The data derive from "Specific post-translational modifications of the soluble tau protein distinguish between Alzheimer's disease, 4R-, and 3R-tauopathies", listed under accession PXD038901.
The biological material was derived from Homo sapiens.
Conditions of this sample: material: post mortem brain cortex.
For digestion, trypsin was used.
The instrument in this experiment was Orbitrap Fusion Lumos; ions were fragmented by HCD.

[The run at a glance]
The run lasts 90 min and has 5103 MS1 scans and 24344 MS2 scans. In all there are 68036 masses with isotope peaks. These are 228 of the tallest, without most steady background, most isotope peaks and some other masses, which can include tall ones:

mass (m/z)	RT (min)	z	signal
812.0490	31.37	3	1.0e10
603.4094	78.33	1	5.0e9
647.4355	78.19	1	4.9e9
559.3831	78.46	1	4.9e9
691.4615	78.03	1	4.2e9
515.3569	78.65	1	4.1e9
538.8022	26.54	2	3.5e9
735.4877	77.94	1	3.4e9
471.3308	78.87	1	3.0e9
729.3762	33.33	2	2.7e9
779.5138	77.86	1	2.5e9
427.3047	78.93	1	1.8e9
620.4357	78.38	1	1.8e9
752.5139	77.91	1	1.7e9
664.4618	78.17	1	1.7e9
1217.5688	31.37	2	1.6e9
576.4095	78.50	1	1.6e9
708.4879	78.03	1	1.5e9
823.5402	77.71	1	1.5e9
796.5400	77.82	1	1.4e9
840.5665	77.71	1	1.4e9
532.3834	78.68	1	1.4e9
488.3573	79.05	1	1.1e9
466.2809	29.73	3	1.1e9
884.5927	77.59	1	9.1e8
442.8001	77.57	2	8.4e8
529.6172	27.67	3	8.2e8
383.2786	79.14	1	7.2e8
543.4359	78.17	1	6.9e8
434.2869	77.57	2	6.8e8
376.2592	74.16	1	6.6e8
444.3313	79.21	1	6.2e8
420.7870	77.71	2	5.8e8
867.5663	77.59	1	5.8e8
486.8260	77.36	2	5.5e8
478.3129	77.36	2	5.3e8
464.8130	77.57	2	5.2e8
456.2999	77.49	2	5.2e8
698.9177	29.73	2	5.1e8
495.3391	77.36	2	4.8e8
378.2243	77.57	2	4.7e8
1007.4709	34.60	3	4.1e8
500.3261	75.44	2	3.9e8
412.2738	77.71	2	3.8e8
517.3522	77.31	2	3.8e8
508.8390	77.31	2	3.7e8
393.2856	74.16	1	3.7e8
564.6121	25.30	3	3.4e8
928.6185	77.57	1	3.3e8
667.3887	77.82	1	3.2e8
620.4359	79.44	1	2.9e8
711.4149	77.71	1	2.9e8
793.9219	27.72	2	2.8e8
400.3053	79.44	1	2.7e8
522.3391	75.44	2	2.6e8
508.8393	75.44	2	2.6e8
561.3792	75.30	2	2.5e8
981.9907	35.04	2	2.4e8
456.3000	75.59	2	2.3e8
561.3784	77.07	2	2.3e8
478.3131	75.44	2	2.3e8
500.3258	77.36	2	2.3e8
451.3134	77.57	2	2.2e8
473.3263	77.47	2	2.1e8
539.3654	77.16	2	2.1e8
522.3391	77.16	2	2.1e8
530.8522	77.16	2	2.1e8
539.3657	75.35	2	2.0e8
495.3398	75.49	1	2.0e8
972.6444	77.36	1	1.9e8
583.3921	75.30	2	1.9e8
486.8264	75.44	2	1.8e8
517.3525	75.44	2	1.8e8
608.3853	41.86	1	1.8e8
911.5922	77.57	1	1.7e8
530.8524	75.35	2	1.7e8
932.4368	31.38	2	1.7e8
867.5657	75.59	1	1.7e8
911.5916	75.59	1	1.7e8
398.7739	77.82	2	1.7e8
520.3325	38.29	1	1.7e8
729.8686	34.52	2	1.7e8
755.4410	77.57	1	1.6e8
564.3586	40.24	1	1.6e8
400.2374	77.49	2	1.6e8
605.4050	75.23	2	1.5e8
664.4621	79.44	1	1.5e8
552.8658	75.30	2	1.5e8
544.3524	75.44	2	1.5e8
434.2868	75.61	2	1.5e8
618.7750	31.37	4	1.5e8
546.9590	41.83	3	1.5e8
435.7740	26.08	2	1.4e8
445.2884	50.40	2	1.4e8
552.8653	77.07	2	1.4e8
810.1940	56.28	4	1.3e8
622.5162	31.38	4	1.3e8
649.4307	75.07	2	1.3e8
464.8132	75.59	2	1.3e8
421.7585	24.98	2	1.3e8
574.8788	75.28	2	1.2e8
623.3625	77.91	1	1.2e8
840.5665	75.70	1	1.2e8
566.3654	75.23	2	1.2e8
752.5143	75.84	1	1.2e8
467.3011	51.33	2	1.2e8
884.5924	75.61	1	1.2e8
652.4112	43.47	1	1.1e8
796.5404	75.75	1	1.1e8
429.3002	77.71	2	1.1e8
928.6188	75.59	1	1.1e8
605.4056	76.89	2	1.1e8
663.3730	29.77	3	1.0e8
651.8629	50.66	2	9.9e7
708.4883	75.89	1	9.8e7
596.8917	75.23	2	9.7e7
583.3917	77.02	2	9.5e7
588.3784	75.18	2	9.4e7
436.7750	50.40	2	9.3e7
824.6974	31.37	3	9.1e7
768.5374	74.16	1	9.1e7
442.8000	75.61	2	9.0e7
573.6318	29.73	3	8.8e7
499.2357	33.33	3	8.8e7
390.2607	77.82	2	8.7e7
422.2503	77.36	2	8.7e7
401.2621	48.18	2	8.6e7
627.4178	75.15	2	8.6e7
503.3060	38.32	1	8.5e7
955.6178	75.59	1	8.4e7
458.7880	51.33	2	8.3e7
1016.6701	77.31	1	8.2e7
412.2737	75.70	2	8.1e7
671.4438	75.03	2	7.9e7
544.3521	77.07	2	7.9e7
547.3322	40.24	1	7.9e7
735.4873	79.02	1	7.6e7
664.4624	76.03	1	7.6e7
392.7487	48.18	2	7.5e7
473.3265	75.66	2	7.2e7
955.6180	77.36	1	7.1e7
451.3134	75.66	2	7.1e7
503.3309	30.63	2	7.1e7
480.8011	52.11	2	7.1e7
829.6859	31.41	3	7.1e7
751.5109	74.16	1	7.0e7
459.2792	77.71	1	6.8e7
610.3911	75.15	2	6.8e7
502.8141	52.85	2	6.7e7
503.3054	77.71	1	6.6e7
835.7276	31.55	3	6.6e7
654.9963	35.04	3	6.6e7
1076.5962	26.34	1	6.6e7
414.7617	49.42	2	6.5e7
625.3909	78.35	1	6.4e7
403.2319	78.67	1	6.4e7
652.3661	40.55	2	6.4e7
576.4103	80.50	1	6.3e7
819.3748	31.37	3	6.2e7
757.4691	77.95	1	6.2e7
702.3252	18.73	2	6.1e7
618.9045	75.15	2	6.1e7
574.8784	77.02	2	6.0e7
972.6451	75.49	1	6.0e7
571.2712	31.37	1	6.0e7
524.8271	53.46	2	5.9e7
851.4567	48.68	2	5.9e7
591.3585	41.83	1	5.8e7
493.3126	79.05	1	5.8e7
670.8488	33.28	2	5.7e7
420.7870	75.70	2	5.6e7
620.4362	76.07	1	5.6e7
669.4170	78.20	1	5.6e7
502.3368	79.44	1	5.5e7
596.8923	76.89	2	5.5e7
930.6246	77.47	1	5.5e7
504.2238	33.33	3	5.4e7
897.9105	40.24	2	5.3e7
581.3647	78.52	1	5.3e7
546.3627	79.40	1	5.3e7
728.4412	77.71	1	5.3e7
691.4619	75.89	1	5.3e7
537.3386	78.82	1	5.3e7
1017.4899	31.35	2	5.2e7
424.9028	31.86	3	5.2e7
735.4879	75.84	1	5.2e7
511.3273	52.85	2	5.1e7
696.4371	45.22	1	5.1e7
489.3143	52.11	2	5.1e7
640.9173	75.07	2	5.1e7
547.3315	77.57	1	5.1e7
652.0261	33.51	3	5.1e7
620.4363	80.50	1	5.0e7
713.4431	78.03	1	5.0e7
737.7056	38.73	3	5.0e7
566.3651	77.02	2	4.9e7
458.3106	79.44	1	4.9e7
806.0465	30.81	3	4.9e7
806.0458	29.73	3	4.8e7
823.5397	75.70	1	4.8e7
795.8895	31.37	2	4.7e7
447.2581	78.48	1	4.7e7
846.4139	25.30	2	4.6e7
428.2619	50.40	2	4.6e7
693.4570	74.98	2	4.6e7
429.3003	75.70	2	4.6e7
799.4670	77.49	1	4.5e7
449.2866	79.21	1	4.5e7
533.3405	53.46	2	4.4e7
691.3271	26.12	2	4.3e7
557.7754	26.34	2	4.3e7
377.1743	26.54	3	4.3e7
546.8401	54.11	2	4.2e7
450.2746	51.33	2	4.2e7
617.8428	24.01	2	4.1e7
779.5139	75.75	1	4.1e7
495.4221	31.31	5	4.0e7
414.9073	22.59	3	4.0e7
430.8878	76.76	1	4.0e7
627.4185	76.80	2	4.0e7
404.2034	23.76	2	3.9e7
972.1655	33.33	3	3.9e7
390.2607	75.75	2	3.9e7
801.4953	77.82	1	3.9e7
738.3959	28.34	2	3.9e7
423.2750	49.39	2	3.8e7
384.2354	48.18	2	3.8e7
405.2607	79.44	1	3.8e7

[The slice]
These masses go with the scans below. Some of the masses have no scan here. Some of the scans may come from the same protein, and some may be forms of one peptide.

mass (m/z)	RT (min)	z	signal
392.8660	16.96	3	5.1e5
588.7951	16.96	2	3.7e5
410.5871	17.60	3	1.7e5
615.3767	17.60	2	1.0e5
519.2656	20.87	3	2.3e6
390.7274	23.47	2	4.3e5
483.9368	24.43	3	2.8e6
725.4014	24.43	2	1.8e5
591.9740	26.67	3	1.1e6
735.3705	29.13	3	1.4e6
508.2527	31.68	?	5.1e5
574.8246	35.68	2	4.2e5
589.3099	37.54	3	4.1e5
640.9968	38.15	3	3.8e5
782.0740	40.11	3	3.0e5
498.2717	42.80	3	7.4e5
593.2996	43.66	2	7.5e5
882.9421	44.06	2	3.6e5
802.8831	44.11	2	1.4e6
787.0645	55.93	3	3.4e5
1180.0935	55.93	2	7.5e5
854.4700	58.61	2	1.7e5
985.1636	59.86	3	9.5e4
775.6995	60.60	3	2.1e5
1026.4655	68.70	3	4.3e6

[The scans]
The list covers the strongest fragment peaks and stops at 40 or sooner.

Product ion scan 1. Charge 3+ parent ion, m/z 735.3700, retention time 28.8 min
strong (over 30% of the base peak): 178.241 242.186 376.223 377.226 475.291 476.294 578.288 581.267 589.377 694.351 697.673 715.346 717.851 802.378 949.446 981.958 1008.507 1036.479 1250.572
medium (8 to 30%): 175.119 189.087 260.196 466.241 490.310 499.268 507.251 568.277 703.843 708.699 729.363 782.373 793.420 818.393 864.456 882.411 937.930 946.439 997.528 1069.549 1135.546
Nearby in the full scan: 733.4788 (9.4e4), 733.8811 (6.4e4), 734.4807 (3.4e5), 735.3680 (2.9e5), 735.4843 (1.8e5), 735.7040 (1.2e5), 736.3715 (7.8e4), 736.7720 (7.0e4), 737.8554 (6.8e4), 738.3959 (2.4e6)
Fragment matches: 175.119 y1, 507.251 y5, 578.288 y6, 715.346 y7, 802.378 y8, 949.446 y9, 1036.479 y10, 1135.546 y11, 568.277 y11^2, 1250.572 y12, 717.851 y14^2, 782.373 y15^2, 882.411 y17^2, 946.439 y18^2, 981.958 y19^2, 697.673 y20^3, 242.186 b2, 1069.549 b10, 937.930 y18-NH3^2, 729.363 parent-H2O^3
Candidates:
1. LKAQEAEALDVSFSHASSSAR	confident, 99%
Source protein: Protein piccolo (PCLO, Q9Y6V0)

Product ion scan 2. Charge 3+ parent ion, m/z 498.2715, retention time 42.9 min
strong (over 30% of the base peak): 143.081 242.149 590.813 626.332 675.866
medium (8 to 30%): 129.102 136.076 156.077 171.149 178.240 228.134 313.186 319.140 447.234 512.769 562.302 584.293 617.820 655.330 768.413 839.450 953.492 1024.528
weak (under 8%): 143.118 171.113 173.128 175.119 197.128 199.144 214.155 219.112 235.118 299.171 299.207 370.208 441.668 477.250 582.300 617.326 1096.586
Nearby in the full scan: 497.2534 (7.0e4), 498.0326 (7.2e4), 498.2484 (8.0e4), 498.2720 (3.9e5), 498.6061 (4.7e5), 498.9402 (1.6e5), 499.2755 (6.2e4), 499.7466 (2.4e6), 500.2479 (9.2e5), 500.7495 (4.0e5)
Fragment matches: 156.077 y1, 319.140 y2, 447.234 y3, 584.293 y4, 655.330 y5, 768.413 y6, 839.450 y7, 953.492 y8, 477.250 y8^2, 1024.528 y9, 512.769 y9^2, 562.302 y10^2, 590.813 y11^2, 626.332 y12^2, 675.866 y13^2, 143.081 b1, 242.149 b2, 313.186 b3, 370.208 b4, 582.300 y11-NH3^2, 617.820 y12-NH3^2, 214.155 a2, 143.118 int VA-CO, 171.113 int VA, 228.134 int VAG, 299.171 int NAL, 136.076 immonium Y
Candidates:
1. [Carbamyl]-VVAGVANALAHKYH	leaning, 80%
2. none of these	doubtful, 20%
Source protein: Hemoglobin subunit beta (HBB, P68871) (or a close relative), if the peptide is right

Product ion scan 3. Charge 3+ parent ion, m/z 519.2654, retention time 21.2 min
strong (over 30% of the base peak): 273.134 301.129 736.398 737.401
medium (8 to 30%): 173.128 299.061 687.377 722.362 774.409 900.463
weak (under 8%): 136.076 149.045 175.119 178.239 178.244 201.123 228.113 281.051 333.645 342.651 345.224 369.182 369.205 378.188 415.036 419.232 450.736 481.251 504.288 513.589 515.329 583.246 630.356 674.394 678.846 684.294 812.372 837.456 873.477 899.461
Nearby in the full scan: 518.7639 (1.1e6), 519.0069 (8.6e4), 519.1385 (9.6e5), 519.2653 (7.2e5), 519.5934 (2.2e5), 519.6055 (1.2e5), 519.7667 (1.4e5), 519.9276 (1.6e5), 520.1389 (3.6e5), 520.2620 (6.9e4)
Fragment matches: 175.119 y1, 345.224 y3, 515.329 y5, 583.246 b5, 684.294 b6, 342.651 b6^2, 333.645 b6-H2O^2, 513.589 parent-NH3^3
Candidates:
1. DSKDHTVSGNGLGIR	fairly confident, 90%
Source protein: Protein piccolo (PCLO, Q9Y6V0)

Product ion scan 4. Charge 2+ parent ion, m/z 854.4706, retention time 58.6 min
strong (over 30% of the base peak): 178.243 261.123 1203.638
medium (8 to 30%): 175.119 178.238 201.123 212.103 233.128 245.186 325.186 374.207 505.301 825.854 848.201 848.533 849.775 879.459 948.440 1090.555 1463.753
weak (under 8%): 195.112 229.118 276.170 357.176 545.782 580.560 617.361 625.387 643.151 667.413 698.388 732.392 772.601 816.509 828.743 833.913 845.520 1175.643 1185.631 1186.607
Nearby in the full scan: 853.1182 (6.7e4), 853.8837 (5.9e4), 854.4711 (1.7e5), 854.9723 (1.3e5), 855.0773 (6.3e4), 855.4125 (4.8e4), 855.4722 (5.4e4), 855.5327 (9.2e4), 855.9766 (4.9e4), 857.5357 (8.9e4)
Fragment matches: 245.186 y2, 505.301 y4, 276.170 b2, 617.361 b5, 732.392 b6, 879.459 b7, 1090.555 b9, 545.782 b9^2, 1203.638 b10, 1463.753 b12, 1185.631 b10-H2O, 1186.607 b10-NH3, 1175.643 a10, 325.186 int PNL, 374.207 int LPY, 698.388 int PNLPYL
Candidates:
1. FKLDLDFPNLPYLL	confident, 99%
Source protein: Glutathione S-transferase Mu 3 (GSTM3, P21266)

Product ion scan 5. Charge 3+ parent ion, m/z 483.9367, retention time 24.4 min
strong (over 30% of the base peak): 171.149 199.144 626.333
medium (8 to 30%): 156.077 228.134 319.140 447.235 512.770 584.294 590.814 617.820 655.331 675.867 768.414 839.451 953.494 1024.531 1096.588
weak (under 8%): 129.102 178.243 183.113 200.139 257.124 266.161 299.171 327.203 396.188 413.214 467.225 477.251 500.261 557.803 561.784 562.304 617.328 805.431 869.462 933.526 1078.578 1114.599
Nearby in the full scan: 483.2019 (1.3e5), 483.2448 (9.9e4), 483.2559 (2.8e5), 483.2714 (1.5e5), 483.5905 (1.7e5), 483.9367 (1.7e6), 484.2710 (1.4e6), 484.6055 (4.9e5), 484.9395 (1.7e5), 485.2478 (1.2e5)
Fragment matches: 156.077 y1, 319.140 y2, 447.235 y3, 584.294 y4, 655.331 y5, 768.414 y6, 839.451 y7, 953.494 y8, 477.251 y8^2, 1024.531 y9, 512.770 y9^2, 562.304 y10^2, 590.814 y11^2, 626.333 y12^2, 675.867 y13^2, 199.144 b2, 327.203 b4, 617.820 y12-NH3^2, 171.149 a2, 228.134 int VAG, 257.124 int ANA, 266.161 int HK, 299.171 int NAL, 500.261 int AHKY
Candidates:
1. VVAGVANALAHKYH	confident, 99%
Source protein: Hemoglobin subunit beta (HBB, P68871) (or a close relative)

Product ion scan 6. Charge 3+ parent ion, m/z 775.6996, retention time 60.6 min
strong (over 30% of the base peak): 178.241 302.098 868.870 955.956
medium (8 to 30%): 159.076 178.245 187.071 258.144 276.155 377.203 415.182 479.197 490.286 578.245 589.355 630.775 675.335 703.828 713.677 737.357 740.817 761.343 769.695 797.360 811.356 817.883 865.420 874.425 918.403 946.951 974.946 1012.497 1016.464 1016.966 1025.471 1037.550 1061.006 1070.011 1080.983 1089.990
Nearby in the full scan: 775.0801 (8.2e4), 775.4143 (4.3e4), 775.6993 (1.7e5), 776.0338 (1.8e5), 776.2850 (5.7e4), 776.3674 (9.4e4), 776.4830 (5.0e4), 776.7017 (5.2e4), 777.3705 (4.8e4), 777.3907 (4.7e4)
Fragment matches: 276.155 y2, 377.203 y3, 490.286 y4, 589.355 y5, 1037.550 y9, 761.343 y13^2, 817.883 y14^2, 874.425 y15^2, 955.956 y16^2, 1012.497 y17^2, 675.335 y17^3, 1070.011 y18^2, 713.677 y18^3, 737.357 y19^3, 187.071 b2, 302.098 b3, 415.182 b4, 578.245 b5, 258.144 y2-H2O, 865.420 y15-H2O^2, 946.951 y16-H2O^2, 1061.006 y18-H2O^2, 159.076 a2, 769.695 parent-H2O^3
Candidates:
1. DADLYLLDSPFGYLDVLTEK, carrying a calcium ion in place of two protons (+37.947 Da) at an undetermined site	fairly confident, 90%
Source protein: Cystic fibrosis transmembrane conductance regulator (CFTR, P13569)

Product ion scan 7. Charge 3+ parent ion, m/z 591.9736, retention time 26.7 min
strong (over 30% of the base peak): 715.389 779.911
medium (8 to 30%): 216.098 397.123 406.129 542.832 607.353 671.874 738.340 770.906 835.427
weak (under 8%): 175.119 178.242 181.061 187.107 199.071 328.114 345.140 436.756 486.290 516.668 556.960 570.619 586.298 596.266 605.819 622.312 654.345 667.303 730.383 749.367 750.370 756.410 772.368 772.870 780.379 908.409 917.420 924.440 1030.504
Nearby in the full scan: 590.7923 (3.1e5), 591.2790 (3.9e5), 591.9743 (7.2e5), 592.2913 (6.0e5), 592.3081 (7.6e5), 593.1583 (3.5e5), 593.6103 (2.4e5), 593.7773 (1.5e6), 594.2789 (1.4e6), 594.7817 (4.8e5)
Fragment matches: 175.119 y1, 436.756 y9^2, 486.290 y10^2, 542.832 y11^2, 607.353 y12^2, 671.874 y13^2, 715.389 y14^2, 779.911 y15^2, 216.098 b2, 345.140 b3, 756.410 y8-NH3, 770.906 y15-H2O^2, 835.427 y16-NH3^2, 199.071 b2-NH3, 328.114 b3-NH3, 586.298 parent-NH3^3
Candidates:
1. SQESEELVVTGGGGLRR	confident, 99%
Source protein: Protein piccolo (PCLO, Q9Y6V0)

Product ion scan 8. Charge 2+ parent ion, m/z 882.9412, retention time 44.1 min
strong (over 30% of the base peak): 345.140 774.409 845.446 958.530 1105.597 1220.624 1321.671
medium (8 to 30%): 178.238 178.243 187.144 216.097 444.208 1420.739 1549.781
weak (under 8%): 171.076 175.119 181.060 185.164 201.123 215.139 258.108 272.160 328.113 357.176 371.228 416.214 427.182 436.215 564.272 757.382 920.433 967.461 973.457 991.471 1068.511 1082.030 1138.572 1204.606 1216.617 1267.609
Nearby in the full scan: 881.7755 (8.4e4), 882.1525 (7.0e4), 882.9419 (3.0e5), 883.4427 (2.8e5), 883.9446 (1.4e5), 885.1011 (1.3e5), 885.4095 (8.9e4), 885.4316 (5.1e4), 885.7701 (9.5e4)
Fragment matches: 175.119 y1, 436.215 y4, 564.272 y5, 774.409 y7, 845.446 y8, 958.530 y9, 1105.597 y10, 1220.624 y11, 1321.671 y12, 1420.739 y13, 1549.781 y14, 216.097 b2, 345.140 b3, 444.208 b4, 920.433 b8, 991.471 b9, 757.382 y7-NH3, 328.113 b3-NH3, 427.182 b4-NH3, 973.457 b9-H2O, 416.214 a4, 201.123 int VT, 258.108 int QE, 357.176 int QEV
Candidates:
1. SQEVTDFLAPLQSSSR	confident, 99%
Source protein: Protein piccolo (PCLO, Q9Y6V0)

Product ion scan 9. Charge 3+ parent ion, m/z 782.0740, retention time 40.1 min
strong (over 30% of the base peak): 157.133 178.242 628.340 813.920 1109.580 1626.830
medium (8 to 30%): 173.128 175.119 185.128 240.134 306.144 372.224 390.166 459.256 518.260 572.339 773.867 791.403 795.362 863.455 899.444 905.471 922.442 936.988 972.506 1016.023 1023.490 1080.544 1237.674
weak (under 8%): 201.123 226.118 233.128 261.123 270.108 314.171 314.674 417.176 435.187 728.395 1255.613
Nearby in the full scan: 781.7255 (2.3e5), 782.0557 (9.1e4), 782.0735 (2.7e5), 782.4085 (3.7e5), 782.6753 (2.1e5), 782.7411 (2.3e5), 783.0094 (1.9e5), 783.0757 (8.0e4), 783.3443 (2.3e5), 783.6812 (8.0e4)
Fragment matches: 372.224 y3, 459.256 y4, 572.339 y5, 899.444 y8, 1109.580 y10, 1237.674 y11, 1626.830 y14, 813.920 y14^2, 863.455 y15^2, 936.988 y16^2, 972.506 y17^2, 1016.023 y18^2, 1080.544 y19^2, 185.128 b2, 314.171 b3, 157.133 a2, 173.128 int IS-CO, 201.123 int IS, 226.118 int PQ, 233.128 int PY-CO, 261.123 int PY, 306.144 int SAF, 390.166 int PYE, 435.187 int ESAF, 518.260 int PYEK, 728.395 int PYEKPL
Candidates:
1. ALESAFVPYEKPLPDDISPQK	confident, 99%
Source protein: Protein piccolo (PCLO, Q9Y6V0)

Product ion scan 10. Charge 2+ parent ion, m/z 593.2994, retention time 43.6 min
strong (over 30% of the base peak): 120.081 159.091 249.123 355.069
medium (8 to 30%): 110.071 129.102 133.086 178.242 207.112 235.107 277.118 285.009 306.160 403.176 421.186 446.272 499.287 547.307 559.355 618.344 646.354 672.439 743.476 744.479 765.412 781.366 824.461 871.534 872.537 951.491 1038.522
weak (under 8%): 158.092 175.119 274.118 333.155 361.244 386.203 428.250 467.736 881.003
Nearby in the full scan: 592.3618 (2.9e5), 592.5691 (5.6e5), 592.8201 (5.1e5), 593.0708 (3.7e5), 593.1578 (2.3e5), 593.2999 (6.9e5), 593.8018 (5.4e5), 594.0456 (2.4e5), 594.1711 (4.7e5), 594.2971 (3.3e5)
Fragment matches: 361.244 y3, 547.307 y5, 618.344 y6, 765.412 y7, 951.491 y8, 1038.522 y9, 235.107 b2, 421.186 b3, 467.736 y8-NH3^2, 403.176 b3-H2O, 207.112 a2, 274.118 int SW, 386.203 int AGEK, 428.250 int GEKL, 120.081 immonium F, 159.091 immonium W
Candidates:
1. FSWFAGEKLT	confident, 99%
Source protein: Glutathione S-transferase Mu 3 (GSTM3, P21266)

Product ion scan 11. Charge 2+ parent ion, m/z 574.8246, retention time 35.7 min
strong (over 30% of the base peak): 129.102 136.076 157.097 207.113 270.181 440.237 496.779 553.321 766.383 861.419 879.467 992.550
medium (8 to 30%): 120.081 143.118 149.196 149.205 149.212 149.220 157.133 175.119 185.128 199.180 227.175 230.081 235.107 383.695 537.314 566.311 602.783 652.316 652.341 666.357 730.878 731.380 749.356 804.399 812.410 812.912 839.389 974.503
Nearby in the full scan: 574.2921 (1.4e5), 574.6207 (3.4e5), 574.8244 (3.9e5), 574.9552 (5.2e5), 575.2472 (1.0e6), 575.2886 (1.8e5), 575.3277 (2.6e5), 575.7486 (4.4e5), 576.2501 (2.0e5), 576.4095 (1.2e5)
Fragment matches: 175.119 y1, 537.314 y4, 652.341 y5, 766.383 y6, 383.695 y6^2, 879.467 y7, 440.237 y7^2, 992.550 y8, 496.779 y8^2, 157.097 b1, 270.181 b2, 749.356 y6-NH3, 129.102 a1, 566.311 parent-NH3^2, 199.180 int LI-CO, 207.113 int AY-CO, 227.175 int LI, 235.107 int AY, 136.076 immonium Y
Candidates:
1. [Carbamyl]-ILINDAYKR	fairly confident, 85%
2. none of these	doubtful, 15%
Source protein: Mitochondrial inner membrane m-AAA protease component AFG3L2 (AFG3L2, Q9Y4W6)

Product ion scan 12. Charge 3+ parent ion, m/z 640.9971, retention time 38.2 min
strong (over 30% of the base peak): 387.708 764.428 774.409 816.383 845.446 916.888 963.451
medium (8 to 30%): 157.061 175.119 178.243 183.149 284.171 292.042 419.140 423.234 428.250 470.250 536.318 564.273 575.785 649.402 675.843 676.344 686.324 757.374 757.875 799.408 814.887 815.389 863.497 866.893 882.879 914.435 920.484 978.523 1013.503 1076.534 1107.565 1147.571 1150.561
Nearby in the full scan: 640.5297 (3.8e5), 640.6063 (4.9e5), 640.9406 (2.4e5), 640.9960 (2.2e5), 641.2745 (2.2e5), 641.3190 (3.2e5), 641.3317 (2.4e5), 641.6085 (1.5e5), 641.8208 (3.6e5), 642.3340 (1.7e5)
Compared with scan 8, the neutral mass is about 156.10 Da heavier. Shared peaks include that scan's y1, y5, y7 and y8. Moved by the same mass: scan 8's b8 to 1076.534 (b9 here), b9 to 1147.571 (b10 here).
Fragment matches: 175.119 y1, 564.273 y5, 774.409 y7, 387.708 y7^2, 845.446 y8, 816.383 b7, 963.451 b8, 1076.534 b9, 1147.571 b10
Candidates:
1. RSQEVTDFLAPLQSSSR	fairly confident, 90%
Source protein: Protein piccolo (PCLO, Q9Y6V0)
Probably co-isolated: SSEDVDIIFTR, charge 2, m/z 641.32; its peaks: 419.140 b4, 423.234 y3, 536.318 y4, 649.402 y5, 764.428 y6, 863.497 y7, 978.523 y8, 1107.565 y9

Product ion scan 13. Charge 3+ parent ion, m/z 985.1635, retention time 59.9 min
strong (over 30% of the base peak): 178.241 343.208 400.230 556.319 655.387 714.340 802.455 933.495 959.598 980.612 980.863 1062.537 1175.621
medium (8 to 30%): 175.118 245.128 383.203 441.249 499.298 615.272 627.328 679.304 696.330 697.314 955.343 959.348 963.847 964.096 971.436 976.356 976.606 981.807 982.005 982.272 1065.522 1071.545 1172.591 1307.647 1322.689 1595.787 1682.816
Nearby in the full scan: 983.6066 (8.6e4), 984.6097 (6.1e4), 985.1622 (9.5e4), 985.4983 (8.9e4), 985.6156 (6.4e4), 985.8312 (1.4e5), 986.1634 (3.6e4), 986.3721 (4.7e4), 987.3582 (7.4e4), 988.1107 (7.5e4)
Fragment matches: 175.118 y1, 343.208 y3, 400.230 y4, 499.298 y5, 556.319 y6, 655.387 y7, 802.455 y8, 933.495 y9, 1062.537 y10, 1175.621 y11, 1322.689 y12, 1595.787 y15, 1682.816 y16, 615.272 b7, 714.340 b8, 1071.545 b11, 1172.591 b12, 383.203 y4-NH3, 696.330 b8-H2O, 697.314 b8-NH3, 245.128 int PF
Candidates:
1. ATAGEANVPFITVSGSEFLEMFVGVGPAR	confident, 99%
Source protein: Mitochondrial inner membrane m-AAA protease component AFG3L2 (AFG3L2, Q9Y4W6)

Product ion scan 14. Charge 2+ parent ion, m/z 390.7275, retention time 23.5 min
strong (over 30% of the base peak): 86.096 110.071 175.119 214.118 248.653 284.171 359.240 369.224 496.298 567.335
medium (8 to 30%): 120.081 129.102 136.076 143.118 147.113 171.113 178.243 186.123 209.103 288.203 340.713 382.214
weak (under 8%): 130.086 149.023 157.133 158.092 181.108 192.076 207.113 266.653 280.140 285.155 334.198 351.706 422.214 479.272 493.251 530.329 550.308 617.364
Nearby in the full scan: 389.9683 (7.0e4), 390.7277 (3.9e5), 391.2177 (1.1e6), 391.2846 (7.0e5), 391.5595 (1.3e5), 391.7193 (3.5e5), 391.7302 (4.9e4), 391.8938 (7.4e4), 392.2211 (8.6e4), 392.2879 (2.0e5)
Fragment matches: 175.119 y1, 288.203 y2, 359.240 y3, 496.298 y4, 248.653 y4^2, 567.335 y5, 284.171 y5^2, 340.713 y6^2, 214.118 b2, 285.155 b3, 422.214 b4, 493.251 b5, 158.092 y1-NH3, 479.272 y4-NH3, 550.308 y5-NH3, 186.123 a2, 382.214 parent-NH3^2, 181.108 int AH-CO, 209.103 int AH, 280.140 int AHA, 86.096 immonium L/I, 110.071 immonium H
Candidates:
1. [Carbamyl]-GLAHAIR	fairly confident, 85%
2. none of these	doubtful, 15%
Source protein: Glutathione S-transferase Mu 3 (GSTM3, P21266) (or a close relative)

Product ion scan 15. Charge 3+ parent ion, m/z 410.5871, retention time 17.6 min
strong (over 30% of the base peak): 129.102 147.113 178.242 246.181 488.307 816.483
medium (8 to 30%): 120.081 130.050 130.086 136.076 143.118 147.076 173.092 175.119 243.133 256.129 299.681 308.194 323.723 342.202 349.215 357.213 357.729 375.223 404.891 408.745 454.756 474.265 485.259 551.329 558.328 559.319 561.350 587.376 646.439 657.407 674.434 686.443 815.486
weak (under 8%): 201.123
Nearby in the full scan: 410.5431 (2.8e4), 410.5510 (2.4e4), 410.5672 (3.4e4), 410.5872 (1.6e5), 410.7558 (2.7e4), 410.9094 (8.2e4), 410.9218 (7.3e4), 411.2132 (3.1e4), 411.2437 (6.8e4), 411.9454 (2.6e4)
Fragment matches: 147.113 y1, 246.181 y2, 375.223 y3, 488.307 y4, 587.376 y5, 686.443 y6, 815.486 y7, 551.329 y10^2, 129.102 y1-H2O, 130.086 y1-NH3, 357.213 y3-H2O, 342.202 int VLE
Candidates:
1. KTGKEVVLEVK	confident, 99%
Source protein: Alpha-1-syntrophin (SNTA1, Q13424)

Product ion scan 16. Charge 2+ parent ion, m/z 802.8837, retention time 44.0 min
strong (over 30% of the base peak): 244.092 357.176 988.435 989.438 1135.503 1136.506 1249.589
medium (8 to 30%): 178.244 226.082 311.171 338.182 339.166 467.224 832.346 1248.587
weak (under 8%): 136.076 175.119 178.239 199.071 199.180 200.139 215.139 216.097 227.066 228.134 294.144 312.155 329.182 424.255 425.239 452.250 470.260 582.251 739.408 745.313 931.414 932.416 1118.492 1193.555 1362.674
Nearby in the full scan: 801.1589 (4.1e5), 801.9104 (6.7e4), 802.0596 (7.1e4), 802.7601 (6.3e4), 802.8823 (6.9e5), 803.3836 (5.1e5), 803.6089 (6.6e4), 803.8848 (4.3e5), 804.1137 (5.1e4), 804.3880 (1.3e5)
Fragment matches: 175.119 y1, 338.182 y2, 467.224 y3, 582.251 y4, 745.313 y5, 832.346 y6, 931.414 y7, 988.435 y8, 1135.503 y9, 1248.587 y10, 244.092 b2, 357.176 b3, 470.260 b4, 226.082 b2-H2O, 227.066 b2-NH3, 339.166 b3-H2O, 452.250 b4-H2O, 216.097 a2, 329.182 a3, 200.139 int NI-CO, 228.134 int NI, 136.076 immonium Y, 989.438 y8 M+1
Candidates:
1. ENIIFGVSYDEYR	confident, 99%
Source protein: Cystic fibrosis transmembrane conductance regulator (CFTR, P13569)

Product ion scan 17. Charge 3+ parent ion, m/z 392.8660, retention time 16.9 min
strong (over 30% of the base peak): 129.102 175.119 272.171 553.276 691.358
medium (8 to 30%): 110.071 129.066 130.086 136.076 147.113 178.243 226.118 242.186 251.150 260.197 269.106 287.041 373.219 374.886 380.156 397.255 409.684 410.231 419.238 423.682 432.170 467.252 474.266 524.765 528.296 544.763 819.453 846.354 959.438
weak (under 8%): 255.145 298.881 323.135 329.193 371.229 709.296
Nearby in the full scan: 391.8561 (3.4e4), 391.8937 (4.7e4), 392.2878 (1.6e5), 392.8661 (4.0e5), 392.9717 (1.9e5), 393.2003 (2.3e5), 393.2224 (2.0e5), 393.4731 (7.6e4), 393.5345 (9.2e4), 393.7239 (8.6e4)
Fragment matches: 147.113 y1, 260.197 y2, 397.255 y3, 528.296 y4, 691.358 y5, 819.453 y6, 410.231 y6^2, 467.252 y7^2, 524.765 y8^2, 553.276 y9^2, 129.066 b2, 129.102 y1-H2O, 130.086 y1-NH3, 242.186 y2-H2O, 544.763 y9-NH3^2, 251.150 int HL, 269.106 int MH, 432.170 int YMH, 110.071 immonium H, 136.076 immonium Y
Candidates:
1. AGDNKYMHLK	confident, 99%
Source protein: Cystatin-A (CSTA, P01040)

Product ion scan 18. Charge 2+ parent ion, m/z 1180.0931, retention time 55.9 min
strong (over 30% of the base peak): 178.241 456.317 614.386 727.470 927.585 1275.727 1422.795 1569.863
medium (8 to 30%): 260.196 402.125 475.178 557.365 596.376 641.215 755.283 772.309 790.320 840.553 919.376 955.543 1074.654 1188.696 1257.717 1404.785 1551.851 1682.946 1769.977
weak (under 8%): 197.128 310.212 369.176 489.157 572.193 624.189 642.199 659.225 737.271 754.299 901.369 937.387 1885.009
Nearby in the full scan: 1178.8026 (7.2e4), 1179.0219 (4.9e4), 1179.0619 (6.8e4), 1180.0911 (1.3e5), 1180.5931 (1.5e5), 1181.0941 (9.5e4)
Fragment matches: 260.196 y2, 456.317 y4, 557.365 y5, 614.386 y6, 727.470 y7, 840.553 y8, 927.585 y9, 1074.654 y10, 1188.696 y11, 1275.727 y12, 1422.795 y13, 1569.863 y14, 1682.946 y15, 1769.977 y16, 1885.009 y17, 475.178 b5, 790.320 b8, 937.387 b9, 596.376 y6-H2O, 1257.717 y12-H2O, 1404.785 y13-H2O, 1551.851 y14-H2O, 572.193 b6-H2O, 659.225 b7-H2O, 772.309 b8-H2O, 919.376 b9-H2O, 197.128 int PV, 310.212 int PVL, 402.125 int NGDD
Candidates:
1. TSNGDDSLFFSNFSLLGTPVLK	confident, 99%
Source protein: Cystic fibrosis transmembrane conductance regulator (CFTR, P13569)

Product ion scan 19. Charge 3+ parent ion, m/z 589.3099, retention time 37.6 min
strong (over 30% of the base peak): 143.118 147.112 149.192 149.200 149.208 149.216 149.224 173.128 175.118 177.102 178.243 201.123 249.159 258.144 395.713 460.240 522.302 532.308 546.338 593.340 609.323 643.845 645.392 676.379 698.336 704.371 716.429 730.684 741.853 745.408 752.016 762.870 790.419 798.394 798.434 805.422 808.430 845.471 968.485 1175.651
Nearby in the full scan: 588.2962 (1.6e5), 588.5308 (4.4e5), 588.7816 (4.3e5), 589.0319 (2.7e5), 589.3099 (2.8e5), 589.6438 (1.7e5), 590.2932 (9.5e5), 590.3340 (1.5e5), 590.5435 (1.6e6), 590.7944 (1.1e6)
Fragment matches: 175.118 y1, 676.379 y5, 805.422 y6, 968.485 y7, 762.870 y13^2, 798.434 b8
Candidates:
1. KLLDADAAYEELMKR	fairly confident, 90%
Source protein: Protein piccolo (PCLO, Q9Y6V0)

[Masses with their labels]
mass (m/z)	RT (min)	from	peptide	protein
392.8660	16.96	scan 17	AGDNKYMHLK	CSTA
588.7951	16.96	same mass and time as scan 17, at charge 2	AGDNKYMHLK	CSTA
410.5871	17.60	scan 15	KTGKEVVLEVK	SNTA1
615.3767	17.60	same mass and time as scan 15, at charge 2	KTGKEVVLEVK	SNTA1
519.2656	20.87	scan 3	DSKDHTVSGNGLGIR	PCLO
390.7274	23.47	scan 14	[Carbamyl]-GLAHAIR	GSTM3 (or a close relative)
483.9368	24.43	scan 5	VVAGVANALAHKYH	HBB (or a close relative)
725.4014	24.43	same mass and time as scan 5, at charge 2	VVAGVANALAHKYH	HBB (or a close relative)
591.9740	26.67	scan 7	SQESEELVVTGGGGLRR	PCLO
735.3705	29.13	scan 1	LKAQEAEALDVSFSHASSSAR	PCLO
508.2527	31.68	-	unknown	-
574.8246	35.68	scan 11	[Carbamyl]-ILINDAYKR	AFG3L2
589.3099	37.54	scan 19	KLLDADAAYEELMKR	PCLO
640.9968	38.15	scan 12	RSQEVTDFLAPLQSSSR	PCLO
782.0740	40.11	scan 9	ALESAFVPYEKPLPDDISPQK	PCLO
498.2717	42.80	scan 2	[Carbamyl]-VVAGVANALAHKYH (uncertain)	HBB (or a close relative), if the peptide is right
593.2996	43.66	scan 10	FSWFAGEKLT	GSTM3
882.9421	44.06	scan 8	SQEVTDFLAPLQSSSR	PCLO
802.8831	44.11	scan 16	ENIIFGVSYDEYR	CFTR
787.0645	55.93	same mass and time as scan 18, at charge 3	TSNGDDSLFFSNFSLLGTPVLK	CFTR
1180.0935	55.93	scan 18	TSNGDDSLFFSNFSLLGTPVLK	CFTR
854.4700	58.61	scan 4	FKLDLDFPNLPYLL	GSTM3
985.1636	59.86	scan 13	ATAGEANVPFITVSGSEFLEMFVGVGPAR	AFG3L2
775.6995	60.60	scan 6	DADLYLLDSPFGYLDVLTEK with a calcium ion in place of two protons (+37.947 Da); the site is not settled	CFTR
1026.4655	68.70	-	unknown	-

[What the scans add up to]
- Scans 1, 3, 7, 8, 9, 12 and 19: 7 peptides of Protein piccolo (PCLO, Q9Y6V0). These scans cover residues 1650-1666, 2057-2071, 3635-3655, 4087-4103, 4316-4336 and 4502-4516 of its 5142 residues.
- Scans 4, 10 and 14: 3 peptides of Glutathione S-transferase Mu 3 (GSTM3, P21266). These scans cover residues 16-22, 55-68 and 149-158 of its 225 residues. 1 of the peptides could also come from a close relative.
- Scans 6, 16 and 18: 3 peptides of Cystic fibrosis transmembrane conductance regulator (CFTR, P13569). These scans cover residues 421-442, 504-516 and 565-584 of its 1480 residues.
- Scans 11 and 13: 2 peptides of Mitochondrial inner membrane m-AAA protease component AFG3L2 (AFG3L2, Q9Y4W6). These scans cover residues 360-388 and 703-711 of its 797 residues.